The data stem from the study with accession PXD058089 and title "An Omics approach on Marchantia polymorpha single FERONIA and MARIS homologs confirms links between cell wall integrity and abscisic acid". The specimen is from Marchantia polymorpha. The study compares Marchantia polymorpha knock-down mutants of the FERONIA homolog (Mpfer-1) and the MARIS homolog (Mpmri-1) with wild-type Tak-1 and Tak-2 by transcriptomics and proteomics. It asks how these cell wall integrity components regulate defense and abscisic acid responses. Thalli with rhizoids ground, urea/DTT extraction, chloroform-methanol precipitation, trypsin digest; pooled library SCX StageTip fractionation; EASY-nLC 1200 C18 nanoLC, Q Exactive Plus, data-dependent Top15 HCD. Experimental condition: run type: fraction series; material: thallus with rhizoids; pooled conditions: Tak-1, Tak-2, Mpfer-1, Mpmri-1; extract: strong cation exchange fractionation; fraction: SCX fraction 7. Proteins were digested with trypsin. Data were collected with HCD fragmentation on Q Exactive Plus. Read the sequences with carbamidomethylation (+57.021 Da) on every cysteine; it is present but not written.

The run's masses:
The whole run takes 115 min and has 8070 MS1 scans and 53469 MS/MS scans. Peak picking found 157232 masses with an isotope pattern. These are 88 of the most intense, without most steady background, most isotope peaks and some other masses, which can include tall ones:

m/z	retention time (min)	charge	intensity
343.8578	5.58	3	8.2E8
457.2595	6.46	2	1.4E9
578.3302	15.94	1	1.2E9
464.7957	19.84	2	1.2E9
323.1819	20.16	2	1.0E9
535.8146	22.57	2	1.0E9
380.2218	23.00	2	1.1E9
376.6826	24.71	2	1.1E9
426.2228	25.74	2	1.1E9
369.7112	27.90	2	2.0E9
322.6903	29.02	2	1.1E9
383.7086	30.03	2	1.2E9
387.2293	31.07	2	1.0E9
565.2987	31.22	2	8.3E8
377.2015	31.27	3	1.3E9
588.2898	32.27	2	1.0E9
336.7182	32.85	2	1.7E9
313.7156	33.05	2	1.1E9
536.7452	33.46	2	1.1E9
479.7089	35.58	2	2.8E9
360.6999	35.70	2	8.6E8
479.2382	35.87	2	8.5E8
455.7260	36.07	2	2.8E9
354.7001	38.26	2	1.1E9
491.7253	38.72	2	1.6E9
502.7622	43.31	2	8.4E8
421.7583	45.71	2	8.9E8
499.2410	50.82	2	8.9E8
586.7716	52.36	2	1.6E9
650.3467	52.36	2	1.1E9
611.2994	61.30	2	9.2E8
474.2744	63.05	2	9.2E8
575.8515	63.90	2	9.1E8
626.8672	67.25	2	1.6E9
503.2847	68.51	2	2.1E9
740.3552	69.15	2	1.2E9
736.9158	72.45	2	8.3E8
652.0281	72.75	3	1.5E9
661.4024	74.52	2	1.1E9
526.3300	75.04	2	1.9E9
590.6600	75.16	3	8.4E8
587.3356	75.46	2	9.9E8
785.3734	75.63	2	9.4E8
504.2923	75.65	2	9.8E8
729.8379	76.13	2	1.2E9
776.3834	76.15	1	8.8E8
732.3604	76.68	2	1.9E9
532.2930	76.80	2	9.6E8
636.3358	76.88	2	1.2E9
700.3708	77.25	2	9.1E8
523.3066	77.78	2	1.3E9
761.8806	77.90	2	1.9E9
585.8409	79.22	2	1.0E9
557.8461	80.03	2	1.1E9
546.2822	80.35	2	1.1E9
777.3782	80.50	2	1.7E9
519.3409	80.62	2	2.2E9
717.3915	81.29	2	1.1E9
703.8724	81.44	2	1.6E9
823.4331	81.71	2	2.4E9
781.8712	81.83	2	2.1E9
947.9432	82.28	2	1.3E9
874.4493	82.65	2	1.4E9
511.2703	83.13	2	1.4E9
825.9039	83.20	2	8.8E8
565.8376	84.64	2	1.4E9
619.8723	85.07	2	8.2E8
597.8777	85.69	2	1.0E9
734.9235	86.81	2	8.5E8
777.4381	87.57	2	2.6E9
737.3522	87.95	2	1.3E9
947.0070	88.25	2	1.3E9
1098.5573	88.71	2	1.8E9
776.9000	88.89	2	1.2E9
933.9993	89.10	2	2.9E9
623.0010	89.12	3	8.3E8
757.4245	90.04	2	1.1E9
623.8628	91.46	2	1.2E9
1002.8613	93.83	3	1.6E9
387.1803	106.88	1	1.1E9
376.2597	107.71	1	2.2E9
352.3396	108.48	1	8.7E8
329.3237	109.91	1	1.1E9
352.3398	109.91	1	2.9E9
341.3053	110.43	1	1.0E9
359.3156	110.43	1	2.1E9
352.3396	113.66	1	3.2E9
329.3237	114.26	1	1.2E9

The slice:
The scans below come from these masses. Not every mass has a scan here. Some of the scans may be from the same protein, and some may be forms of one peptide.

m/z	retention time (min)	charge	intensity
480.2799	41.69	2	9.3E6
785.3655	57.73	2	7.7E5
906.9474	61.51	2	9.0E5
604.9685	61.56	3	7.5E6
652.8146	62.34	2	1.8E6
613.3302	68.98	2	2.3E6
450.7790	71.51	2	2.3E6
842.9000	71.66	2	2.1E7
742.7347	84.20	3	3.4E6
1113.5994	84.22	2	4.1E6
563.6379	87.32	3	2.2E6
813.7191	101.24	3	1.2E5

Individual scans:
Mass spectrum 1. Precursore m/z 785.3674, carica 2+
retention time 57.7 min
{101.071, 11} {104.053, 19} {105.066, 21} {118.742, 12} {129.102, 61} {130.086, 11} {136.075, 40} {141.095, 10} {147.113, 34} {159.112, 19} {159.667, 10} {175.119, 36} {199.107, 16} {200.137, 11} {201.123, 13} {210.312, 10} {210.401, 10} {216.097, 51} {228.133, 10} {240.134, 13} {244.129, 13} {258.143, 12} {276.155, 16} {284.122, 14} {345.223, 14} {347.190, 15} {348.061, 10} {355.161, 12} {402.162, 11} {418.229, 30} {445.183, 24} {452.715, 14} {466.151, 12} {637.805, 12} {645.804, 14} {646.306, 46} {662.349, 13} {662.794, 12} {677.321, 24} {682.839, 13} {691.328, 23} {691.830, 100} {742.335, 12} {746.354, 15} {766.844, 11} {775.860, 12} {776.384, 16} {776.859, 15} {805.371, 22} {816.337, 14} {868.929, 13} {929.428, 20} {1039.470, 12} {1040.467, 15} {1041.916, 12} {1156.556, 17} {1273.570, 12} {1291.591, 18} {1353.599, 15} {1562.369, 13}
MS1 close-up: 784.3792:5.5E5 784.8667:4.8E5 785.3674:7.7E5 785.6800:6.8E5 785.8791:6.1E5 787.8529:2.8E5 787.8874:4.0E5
Top hit: SQADKDFDLMAAEK picked at isotope +1
Certainty: confident
Peaks accounted for: 101.071 [imm. Q], 104.053 [imm. M], 129.102 [y1-H2O], 130.086 [y1-NH3], 147.113 [y1], 216.097 [b2], 258.143 [y2-H2O], 276.155 [y2], 347.190 [y3], 402.162 [b4], 418.229 [y4], 445.183 [b8-H2O 2+], 662.349 [y6], 677.321 [y12 2+], 775.860 [precursor-H2O 2+], 1039.470 [y9], 1040.467 [y9 13C]

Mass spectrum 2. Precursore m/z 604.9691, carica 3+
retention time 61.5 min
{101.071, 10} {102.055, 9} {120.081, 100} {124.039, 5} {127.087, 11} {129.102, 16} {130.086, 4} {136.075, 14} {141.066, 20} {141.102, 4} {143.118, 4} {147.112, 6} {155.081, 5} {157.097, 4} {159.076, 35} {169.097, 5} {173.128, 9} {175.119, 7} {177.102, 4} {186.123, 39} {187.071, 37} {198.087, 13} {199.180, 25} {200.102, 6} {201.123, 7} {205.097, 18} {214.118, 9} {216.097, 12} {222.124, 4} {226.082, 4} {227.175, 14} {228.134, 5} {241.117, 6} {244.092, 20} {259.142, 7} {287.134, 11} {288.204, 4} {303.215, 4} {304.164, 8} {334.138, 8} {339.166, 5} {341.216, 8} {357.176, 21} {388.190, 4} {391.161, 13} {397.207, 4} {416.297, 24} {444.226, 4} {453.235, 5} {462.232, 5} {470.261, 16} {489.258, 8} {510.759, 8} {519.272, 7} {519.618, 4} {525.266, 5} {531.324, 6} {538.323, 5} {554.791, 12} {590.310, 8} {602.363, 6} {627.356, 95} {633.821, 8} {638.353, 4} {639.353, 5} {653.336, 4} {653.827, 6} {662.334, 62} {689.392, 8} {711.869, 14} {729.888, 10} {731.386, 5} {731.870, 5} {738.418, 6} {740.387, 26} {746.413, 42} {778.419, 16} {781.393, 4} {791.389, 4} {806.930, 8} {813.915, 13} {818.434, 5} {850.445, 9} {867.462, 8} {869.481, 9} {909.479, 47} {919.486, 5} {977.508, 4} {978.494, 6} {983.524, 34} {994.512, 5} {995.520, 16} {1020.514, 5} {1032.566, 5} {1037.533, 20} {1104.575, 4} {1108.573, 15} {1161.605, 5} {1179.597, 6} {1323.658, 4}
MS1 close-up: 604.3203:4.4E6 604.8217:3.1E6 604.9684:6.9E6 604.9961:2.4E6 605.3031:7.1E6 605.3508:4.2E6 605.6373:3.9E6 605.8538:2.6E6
Top hit: GEFGVGSAAQYGSADLRK
Certainty: confident
Peaks accounted for: 101.071 [imm. Q], 102.055 [imm. E], 120.081 [imm. F], 129.102 [y1-H2O], 130.086 [y1-NH3], 136.075 [imm. Y], 147.112 [y1], 157.097 [internal-GV], 159.076 [a2], 177.102 [internal-FG-CO], 187.071 [b2], 198.087 [internal-GSA-H2O], 200.102 [internal-AQ], 205.097 [internal-FG], 216.097 [internal-GSA], 287.134 [internal-GSAA], 303.215 [y2], 304.164 [internal-FGV], 334.138 [b3], 391.161 [b4], 416.297 [y3], 510.759 [y9-NH3 2+], 519.272 [y9 2+], 531.324 [y4], 554.791 [y10 2+], 590.310 [y11 2+], 602.363 [y5], 633.821 [y12 2+], 653.336 [y13-H2O 2+], 653.827 [y13-NH3 2+], 662.334 [y13 2+], 689.392 [y6], 711.869 [y14 2+], 731.870 [y15-NH3 2+], 740.387 [y15 2+], 746.413 [y7], 813.915 [y16 2+], 909.479 [y8], 1020.514 [y9-NH3], 1037.533 [y9], 1108.573 [y10], 1161.605 [y11-H2O], 1179.597 [y11], 1323.658 [y13]
Probably mixed in: NVQEVLQSYK (2+), giving 214.118 [b2], 397.207 [y3], 525.266 [y4], 638.353 [y5], 994.512 [y8]

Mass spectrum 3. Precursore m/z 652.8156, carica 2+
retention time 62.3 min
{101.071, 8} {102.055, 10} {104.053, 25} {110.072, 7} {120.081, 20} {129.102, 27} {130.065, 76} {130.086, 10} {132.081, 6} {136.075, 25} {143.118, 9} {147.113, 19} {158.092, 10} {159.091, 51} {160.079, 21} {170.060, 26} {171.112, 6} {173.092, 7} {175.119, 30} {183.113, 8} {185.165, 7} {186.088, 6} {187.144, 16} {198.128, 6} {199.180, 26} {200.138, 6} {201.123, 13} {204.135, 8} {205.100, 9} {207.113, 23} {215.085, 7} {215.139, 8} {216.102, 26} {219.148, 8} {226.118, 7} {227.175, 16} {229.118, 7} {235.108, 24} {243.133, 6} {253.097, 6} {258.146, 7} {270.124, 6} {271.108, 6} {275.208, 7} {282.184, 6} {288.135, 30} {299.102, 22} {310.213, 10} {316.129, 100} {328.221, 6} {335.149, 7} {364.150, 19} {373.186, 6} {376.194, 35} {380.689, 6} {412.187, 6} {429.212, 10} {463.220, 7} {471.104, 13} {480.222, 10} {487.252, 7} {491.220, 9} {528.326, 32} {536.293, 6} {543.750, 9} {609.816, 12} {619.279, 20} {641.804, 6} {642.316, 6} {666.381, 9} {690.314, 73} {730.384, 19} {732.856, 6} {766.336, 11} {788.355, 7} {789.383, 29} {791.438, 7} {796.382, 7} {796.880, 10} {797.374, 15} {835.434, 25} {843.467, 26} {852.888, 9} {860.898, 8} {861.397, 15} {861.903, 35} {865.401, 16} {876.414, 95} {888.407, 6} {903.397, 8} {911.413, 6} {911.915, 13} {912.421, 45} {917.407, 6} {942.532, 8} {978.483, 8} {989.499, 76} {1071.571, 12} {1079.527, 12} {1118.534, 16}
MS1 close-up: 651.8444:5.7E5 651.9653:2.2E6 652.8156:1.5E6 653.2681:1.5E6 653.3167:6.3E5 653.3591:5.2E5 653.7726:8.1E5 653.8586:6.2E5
Top hit: WEISVAQDGSGR
Certainty: confident
Peaks accounted for: 101.071 [imm. Q], 102.055 [imm. E], 158.092 [y1-NH3], 159.091 [imm. W], 175.119 [y1], 258.146 [internal-SVA], 288.135 [a2], 316.129 [b2], 376.194 [y4], 429.212 [b3], 491.220 [y5], 619.279 [y6], 690.314 [y7], 789.383 [y8], 797.374 [b7-NH3], 876.414 [y9], 989.499 [y10], 1118.534 [y11]

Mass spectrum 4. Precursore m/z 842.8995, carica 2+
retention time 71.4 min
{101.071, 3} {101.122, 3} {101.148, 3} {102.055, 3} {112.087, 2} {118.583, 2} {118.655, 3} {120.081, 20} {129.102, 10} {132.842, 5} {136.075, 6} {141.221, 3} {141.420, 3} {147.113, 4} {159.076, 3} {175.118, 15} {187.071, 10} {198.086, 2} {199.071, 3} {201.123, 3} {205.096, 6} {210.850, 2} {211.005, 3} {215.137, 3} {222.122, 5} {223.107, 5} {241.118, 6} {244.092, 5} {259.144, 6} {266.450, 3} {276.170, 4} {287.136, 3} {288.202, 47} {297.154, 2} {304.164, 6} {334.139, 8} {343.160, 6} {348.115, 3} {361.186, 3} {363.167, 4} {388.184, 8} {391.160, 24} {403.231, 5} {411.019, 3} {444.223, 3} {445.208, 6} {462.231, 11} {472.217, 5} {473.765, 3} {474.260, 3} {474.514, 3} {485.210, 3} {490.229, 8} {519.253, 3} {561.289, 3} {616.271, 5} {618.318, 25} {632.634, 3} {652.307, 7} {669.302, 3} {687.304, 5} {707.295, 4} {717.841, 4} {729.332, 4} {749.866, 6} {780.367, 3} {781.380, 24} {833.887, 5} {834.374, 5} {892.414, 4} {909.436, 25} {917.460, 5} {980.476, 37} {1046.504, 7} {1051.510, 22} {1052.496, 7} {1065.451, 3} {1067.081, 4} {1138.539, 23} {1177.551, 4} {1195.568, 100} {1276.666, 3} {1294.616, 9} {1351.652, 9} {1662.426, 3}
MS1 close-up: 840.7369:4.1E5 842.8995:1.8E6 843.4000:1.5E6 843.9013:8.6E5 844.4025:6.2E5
Compared with scan 2, this peptide measures about 128.10 Da lighter. Shared peaks include scan 2's b2, b3 and b4. Moved by the same mass: that scan's y2 to 175.118 (y1 here), y3 to 288.202 (y2 here), y4 to 403.231 (y3 here), y5 to 474.260 (y4 here), y7 to 618.318 (y6 here).
Top hit: GEFGVGSAAQYGSADLR
Certainty: confident
Peaks accounted for: 101.071 [imm. Q], 102.055 [imm. E], 112.087 [imm. R-NH3], 120.081 [imm. F], 136.075 [imm. Y], 159.076 [a2], 175.118 [y1], 187.071 [b2], 205.096 [internal-FG], 287.136 [internal-GSAA], 288.202 [y2], 304.164 [internal-FGV], 334.139 [b3], 361.186 [internal-FGVG], 363.167 [a4], 391.160 [b4], 403.231 [y3], 462.231 [a5], 472.217 [b5-H2O], 474.260 [y4], 490.229 [b5], 616.271 [b7-H2O], 618.318 [y6], 687.304 [b8-H2O], 749.866 [y15 2+], 781.380 [y7], 833.887 [precursor-H2O 2+], 834.374 [precursor-NH3 2+], 892.414 [y8-NH3], 909.436 [y8], 980.476 [y9], 1051.510 [y10], 1138.539 [y11], 1177.551 [y12-H2O], 1195.568 [y12], 1351.652 [y14]

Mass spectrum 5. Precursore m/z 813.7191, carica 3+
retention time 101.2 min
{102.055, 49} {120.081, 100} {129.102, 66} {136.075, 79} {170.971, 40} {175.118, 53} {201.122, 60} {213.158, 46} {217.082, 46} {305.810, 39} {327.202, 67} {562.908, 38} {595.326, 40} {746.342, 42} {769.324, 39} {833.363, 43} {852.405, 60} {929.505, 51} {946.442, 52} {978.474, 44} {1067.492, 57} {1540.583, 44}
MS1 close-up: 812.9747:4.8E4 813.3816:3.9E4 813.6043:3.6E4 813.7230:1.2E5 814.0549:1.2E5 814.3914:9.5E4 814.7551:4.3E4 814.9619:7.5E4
Top hit: no confident match

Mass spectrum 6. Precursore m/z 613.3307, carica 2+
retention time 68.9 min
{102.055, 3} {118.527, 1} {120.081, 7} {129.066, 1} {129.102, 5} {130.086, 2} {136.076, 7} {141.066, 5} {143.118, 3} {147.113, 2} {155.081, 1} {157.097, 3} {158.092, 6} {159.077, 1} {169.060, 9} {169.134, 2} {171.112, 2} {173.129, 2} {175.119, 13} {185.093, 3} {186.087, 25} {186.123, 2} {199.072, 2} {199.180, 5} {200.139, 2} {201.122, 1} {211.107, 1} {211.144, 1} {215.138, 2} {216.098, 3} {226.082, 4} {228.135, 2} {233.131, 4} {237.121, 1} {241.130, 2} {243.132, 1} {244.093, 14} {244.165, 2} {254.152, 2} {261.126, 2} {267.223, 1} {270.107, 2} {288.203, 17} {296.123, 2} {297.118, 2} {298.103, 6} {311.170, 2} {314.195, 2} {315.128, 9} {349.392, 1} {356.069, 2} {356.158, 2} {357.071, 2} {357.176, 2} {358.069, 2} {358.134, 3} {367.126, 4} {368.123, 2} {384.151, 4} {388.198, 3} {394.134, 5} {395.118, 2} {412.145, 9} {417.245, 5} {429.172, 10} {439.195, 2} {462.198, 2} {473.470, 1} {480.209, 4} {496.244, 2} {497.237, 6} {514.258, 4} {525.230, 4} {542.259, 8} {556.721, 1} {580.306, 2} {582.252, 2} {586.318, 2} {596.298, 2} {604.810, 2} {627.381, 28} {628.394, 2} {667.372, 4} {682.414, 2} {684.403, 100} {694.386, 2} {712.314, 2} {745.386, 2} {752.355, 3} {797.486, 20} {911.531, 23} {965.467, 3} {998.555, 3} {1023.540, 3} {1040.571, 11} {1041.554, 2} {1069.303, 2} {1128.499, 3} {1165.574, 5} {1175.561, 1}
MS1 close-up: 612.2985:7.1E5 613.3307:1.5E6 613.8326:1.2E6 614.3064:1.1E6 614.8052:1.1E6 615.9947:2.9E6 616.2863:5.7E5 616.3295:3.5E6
Top hit: ANENIGPLELR
Certainty: confident
Peaks accounted for: 102.055 [imm. E], 143.118 [internal-IG-CO], 155.081 [internal-GP], 158.092 [a2], 169.060 [b2-NH3], 171.112 [internal-IG], 175.119 [y1], 186.087 [b2], 200.139 [internal-NI-CO], 211.144 [internal-PL], 215.138 [internal-LE-CO], 216.098 [internal-NE-CO], 226.082 [internal-NE-H2O], 228.135 [internal-NI], 243.132 [internal-LE], 244.093 [internal-NE], 288.203 [y2], 297.118 [b3-H2O], 298.103 [b3-NH3], 314.195 [y5 2+], 315.128 [b3], 357.176 [internal-ENI], 358.134 [internal-NEN], 412.145 [b4-NH3], 417.245 [y3], 429.172 [b4], 514.258 [a5], 525.230 [b5-NH3], 542.259 [b5], 582.252 [b6-NH3], 627.381 [y5], 667.372 [y6-NH3], 684.403 [y6], 797.486 [y7], 911.531 [y8], 1023.540 [y9-NH3], 1040.571 [y9]

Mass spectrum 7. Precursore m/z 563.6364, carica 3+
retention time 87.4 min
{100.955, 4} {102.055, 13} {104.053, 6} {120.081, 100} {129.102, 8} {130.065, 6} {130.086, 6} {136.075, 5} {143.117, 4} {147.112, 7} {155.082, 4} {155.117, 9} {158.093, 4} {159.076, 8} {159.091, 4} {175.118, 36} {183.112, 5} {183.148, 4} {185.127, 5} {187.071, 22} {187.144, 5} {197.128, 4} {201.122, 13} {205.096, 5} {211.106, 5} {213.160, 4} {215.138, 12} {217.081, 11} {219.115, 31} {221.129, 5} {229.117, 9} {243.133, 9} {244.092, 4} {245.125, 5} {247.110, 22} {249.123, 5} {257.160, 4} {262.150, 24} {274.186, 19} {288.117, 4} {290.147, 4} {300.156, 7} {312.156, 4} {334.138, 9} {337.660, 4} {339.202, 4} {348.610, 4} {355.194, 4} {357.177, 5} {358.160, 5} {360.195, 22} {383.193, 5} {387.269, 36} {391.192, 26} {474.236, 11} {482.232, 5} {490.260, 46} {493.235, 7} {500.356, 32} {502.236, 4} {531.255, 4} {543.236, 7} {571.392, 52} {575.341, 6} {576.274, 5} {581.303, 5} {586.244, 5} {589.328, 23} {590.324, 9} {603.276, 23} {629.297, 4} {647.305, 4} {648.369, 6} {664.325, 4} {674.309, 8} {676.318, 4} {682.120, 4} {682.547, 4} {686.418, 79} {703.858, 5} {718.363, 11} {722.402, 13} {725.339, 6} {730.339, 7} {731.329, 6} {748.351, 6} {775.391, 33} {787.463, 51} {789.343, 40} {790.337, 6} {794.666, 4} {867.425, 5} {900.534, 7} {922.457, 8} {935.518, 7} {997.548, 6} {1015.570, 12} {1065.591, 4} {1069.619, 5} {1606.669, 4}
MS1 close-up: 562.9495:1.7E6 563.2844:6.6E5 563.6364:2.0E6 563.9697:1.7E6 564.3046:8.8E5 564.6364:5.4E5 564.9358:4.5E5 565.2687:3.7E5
Top hit: M[+15.9949]VLNEADLTDALLVR
Certainty: confident
Peaks accounted for: 102.055 [imm. E], 104.053 [imm. M], 158.093 [y1-NH3], 159.076 [internal-AD-CO], 175.118 [y1], 183.112 [b2-CH4SO], 185.127 [internal-AL], 187.071 [internal-AD], 187.144 [internal-LT-CO], 197.128 [internal-LT-H2O], 201.122 [internal-DL-CO], 213.160 [internal-VL], 215.138 [internal-LT], 217.081 [internal-TD], 219.115 [a2], 229.117 [internal-DL], 244.092 [internal-NE], 247.110 [b2], 257.160 [y2-NH3], 274.186 [y2], 288.117 [internal-TDA], 300.156 [internal-ADL], 357.177 [internal-LNE], 360.195 [b3], 387.269 [y3], 474.236 [b4], 500.356 [y4], 571.392 [y5], 586.244 [b5-NH3], 603.276 [b5], 674.309 [b6], 686.418 [y6], 725.339 [b7-CH4SO], 787.463 [y7], 789.343 [b7], 900.534 [y8], 997.548 [y9-H2O], 1015.570 [y9]

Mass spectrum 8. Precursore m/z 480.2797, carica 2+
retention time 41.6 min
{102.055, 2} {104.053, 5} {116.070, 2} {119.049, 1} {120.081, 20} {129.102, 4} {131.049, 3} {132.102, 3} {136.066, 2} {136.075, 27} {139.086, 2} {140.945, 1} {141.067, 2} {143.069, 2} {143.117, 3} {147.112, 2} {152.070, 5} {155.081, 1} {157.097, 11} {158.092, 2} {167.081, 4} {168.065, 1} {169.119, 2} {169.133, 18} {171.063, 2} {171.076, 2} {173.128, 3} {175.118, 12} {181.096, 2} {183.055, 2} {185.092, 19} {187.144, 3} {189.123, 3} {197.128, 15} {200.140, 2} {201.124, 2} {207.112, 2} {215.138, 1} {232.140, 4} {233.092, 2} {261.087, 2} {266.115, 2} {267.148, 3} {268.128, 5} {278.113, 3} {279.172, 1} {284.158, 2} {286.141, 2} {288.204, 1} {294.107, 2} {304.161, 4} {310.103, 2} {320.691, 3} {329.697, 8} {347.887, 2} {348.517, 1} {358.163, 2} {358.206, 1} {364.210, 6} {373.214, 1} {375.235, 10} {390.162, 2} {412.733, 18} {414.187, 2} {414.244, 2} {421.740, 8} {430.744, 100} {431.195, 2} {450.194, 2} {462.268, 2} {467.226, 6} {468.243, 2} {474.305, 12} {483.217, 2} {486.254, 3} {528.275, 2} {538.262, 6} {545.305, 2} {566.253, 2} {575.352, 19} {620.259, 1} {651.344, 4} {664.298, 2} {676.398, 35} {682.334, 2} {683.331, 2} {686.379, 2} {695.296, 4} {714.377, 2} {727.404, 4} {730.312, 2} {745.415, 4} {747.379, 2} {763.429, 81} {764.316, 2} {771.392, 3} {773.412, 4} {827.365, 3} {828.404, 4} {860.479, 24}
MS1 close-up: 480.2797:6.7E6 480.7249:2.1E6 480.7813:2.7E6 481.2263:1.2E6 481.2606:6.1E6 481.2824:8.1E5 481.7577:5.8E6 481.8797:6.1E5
Top hit: VPSTTVSLR
Certainty: confident
Peaks accounted for: 157.097 [internal-PS-CO], 158.092 [y1-NH3], 167.081 [internal-PS-H2O], 169.133 [a2], 173.128 [internal-TV-CO], 175.118 [y1], 185.092 [internal-PS], 197.128 [b2], 201.124 [internal-TV], 268.128 [internal-PST-H2O], 279.172 [y5-H2O 2+], 284.158 [b3], 286.141 [internal-PST], 288.204 [y2], 329.697 [y6-H2O 2+], 358.206 [y3-NH3], 373.214 [y7-H2O 2+], 375.235 [y3], 421.740 [y8-H2O 2+], 430.744 [y8 2+], 468.243 [b5-H2O], 474.305 [y4], 486.254 [b5], 575.352 [y5], 676.398 [y6], 745.415 [y7-H2O], 763.429 [y7], 860.479 [y8]

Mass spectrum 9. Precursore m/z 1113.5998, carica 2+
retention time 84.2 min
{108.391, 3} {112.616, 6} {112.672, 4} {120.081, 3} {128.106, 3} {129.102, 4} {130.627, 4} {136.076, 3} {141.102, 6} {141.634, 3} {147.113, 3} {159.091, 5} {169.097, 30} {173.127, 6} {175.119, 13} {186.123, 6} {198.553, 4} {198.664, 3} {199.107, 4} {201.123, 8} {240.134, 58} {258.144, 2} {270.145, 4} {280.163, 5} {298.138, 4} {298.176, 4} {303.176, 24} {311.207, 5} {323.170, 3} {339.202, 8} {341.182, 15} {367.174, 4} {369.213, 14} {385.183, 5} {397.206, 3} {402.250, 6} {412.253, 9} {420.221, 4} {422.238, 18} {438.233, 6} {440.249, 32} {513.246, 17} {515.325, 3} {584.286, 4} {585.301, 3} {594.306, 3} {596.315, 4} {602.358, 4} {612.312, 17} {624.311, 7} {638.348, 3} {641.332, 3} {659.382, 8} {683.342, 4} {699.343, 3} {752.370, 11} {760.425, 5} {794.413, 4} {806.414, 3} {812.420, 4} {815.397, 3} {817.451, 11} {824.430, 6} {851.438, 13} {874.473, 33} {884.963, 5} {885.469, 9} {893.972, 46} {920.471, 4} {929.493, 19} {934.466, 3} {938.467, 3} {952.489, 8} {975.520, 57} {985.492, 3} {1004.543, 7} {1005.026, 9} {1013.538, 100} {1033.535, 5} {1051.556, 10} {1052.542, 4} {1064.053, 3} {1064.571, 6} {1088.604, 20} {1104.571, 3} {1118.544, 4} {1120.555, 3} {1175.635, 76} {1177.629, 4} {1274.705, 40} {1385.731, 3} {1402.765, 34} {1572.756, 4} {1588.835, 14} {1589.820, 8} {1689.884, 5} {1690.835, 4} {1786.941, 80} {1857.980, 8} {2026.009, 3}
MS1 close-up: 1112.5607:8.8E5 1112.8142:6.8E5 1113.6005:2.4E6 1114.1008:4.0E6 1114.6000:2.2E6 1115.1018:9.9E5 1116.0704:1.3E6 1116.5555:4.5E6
Top hit: VTPAAPTWQVSITGGTGSLVGAR
Certainty: confident
Peaks accounted for: 141.102 [internal-PA-CO], 159.091 [imm. W], 169.097 [internal-PA], 173.127 [a2], 175.119 [y1], 199.107 [internal-TP], 201.123 [b2], 240.134 [internal-PAA], 258.144 [internal-GSL], 270.145 [internal-TPA], 280.163 [b3-H2O], 298.176 [b3], 303.176 [y3], 341.182 [internal-TPAA], 369.213 [b4], 402.250 [y4], 412.253 [a5], 422.238 [b5-H2O], 438.233 [internal-PAAPT], 440.249 [b5], 513.246 [internal-PTWQ], 515.325 [y5], 602.358 [y6], 612.312 [internal-PTWQV], 624.311 [internal-PAAPTW], 638.348 [b7], 659.382 [y7], 699.343 [internal-PTWQVS], 760.425 [y8], 806.414 [b8-H2O], 817.451 [y9], 824.430 [b8], 874.473 [y10], 884.963 [y18-H2O 2+], 885.469 [y18-NH3 2+], 893.972 [y18 2+], 929.493 [y19 2+], 952.489 [b9], 975.520 [y11], 1005.026 [y21-NH3 2+], 1013.538 [y21 2+], 1033.535 [b10-H2O], 1051.556 [b10], 1064.053 [y22 2+], 1088.604 [y12], 1175.635 [y13], 1274.705 [y14], 1385.731 [y15-NH3], 1402.765 [y15], 1588.835 [y16], 1689.884 [y17], 1786.941 [y18], 1857.980 [y19]

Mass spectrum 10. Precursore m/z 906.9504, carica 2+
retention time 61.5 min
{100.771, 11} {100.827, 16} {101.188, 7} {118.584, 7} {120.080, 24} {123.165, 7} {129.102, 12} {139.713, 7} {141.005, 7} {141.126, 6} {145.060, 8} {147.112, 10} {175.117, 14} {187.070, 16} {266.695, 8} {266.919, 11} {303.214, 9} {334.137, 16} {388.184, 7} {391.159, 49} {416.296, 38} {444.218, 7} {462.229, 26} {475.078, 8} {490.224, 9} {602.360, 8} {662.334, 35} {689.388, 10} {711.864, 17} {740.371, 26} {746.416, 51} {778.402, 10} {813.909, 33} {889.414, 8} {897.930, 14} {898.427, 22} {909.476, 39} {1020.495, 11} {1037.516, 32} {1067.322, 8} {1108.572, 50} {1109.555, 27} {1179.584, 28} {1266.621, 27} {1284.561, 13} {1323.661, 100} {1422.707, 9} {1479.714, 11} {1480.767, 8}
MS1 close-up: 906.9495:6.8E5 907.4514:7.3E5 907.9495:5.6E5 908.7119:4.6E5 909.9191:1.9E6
The same neutral mass as scan 2, at another charge and at about the same time. Shared peaks include that scan's y9, y10, y11, y13, y13 2+, y14 2+, y15 2+ and y16 2+.
Top hit: GEFGVGSAAQYGSADLRK
Certainty: confident
Peaks accounted for: 120.080 [imm. F], 129.102 [y1-H2O], 145.060 [internal-GS], 147.112 [y1], 187.070 [b2], 303.214 [y2], 334.137 [b3], 391.159 [b4], 416.296 [y3], 462.229 [a5], 490.224 [b5], 602.360 [y5], 662.334 [y13 2+], 689.388 [y6], 711.864 [y14 2+], 740.371 [y15 2+], 746.416 [y7], 813.909 [y16 2+], 897.930 [precursor-H2O 2+], 898.427 [precursor-NH3 2+], 909.476 [y8], 1020.495 [y9-NH3], 1037.516 [y9], 1108.572 [y10], 1179.584 [y11], 1266.621 [y12], 1323.661 [y13], 1422.707 [y14]

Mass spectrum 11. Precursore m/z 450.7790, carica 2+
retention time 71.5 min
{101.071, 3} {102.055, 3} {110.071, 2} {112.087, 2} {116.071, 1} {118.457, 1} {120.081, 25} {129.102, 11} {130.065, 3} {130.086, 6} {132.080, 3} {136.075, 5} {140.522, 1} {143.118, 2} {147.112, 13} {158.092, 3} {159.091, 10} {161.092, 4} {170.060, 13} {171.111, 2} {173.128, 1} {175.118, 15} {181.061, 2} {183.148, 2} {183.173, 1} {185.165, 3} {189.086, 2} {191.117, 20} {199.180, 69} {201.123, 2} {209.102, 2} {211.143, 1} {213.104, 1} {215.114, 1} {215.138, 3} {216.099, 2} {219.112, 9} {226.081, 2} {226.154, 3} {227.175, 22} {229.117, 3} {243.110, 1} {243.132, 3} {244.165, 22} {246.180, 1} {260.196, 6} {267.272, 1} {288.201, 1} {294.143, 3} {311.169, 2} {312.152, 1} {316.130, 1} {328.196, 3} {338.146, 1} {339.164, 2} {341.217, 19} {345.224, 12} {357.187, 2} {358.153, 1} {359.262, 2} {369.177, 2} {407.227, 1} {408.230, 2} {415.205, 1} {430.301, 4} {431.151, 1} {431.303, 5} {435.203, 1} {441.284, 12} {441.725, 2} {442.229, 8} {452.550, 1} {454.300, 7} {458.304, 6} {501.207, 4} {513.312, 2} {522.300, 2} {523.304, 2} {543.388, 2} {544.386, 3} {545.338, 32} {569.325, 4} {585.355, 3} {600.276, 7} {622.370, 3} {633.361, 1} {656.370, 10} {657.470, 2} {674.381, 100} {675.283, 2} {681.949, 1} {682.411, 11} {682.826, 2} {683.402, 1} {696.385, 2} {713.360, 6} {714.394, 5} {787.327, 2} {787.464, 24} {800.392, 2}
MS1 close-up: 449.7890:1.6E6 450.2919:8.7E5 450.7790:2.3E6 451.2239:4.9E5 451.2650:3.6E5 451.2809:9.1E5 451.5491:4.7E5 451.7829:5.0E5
Top hit: LLESLGLR
Certainty: confident
Peaks accounted for: 102.055 [imm. E], 112.087 [imm. R-NH3], 143.118 [internal-LG-CO], 158.092 [y1-NH3], 171.111 [internal-LG], 173.128 [internal-SL-CO], 175.118 [y1], 199.180 [a2], 201.123 [internal-SL], 215.138 [internal-LE-CO], 227.175 [b2], 243.132 [internal-LE], 288.201 [y2], 328.196 [y3-NH3], 345.224 [y3], 441.284 [y4-NH3], 458.304 [y4], 545.338 [y5], 656.370 [y6-H2O], 674.381 [y6], 787.464 [y7]

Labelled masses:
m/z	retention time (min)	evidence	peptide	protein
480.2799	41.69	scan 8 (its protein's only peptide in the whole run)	VPSTTVSLR	protein-tyrosine-phosphatase (A0AAF6BNT2) (rests on one peptide)
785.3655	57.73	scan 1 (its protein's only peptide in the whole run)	SQADKDFDLMAAEK picked at isotope +1	protein-tyrosine-phosphatase (A0AAF6BNT2) (rests on one peptide)
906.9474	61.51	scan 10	GEFGVGSAAQYGSADLRK	Thylakoid lumenal protein TL20.3, chloroplastic (A0A2R6WJW6)
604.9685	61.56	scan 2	GEFGVGSAAQYGSADLRK	Thylakoid lumenal protein TL20.3, chloroplastic (A0A2R6WJW6)
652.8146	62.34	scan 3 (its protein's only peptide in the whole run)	WEISVAQDGSGR	Pectinesterase (A0AAF6AJV9) (rests on one peptide)
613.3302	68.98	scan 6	ANENIGPLELR	Uncharacterized protein (A0A176W0I5)
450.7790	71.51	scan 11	LLESLGLR	Uncharacterized protein (A0A176W0I5)
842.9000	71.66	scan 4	GEFGVGSAAQYGSADLR	Thylakoid lumenal protein TL20.3, chloroplastic (A0A2R6WJW6)
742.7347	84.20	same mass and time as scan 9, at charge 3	VTPAAPTWQVSITGGTGSLVGAR	Dirigent protein (A0A2R6WN70)
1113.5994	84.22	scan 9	VTPAAPTWQVSITGGTGSLVGAR	Dirigent protein (A0A2R6WN70)
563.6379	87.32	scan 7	M[+15.9949]VLNEADLTDALLVR	Thylakoid lumenal protein TL20.3, chloroplastic (A0A2R6WJW6)
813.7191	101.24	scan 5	unassigned	-

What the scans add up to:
- Scans 1 and 8: 2 peptides of protein-tyrosine-phosphatase (Mp_6g05440, A0AAF6BNT2). These scans cover residues 107-120 and 288-296 of its 400 residues.
- Scans 2, 4, 7 and 10: 3 peptides of Thylakoid lumenal protein TL20.3, chloroplastic (MARPO_0083s0077, A0A2R6WJW6). These scans cover residues 102-119 and 175-189 of its 284 residues.
- Scans 6 and 11: 2 peptides of Uncharacterized protein (AXG93_4542s1010, A0A176W0I5). These scans cover residues 552-559 and 617-627 of its 720 residues.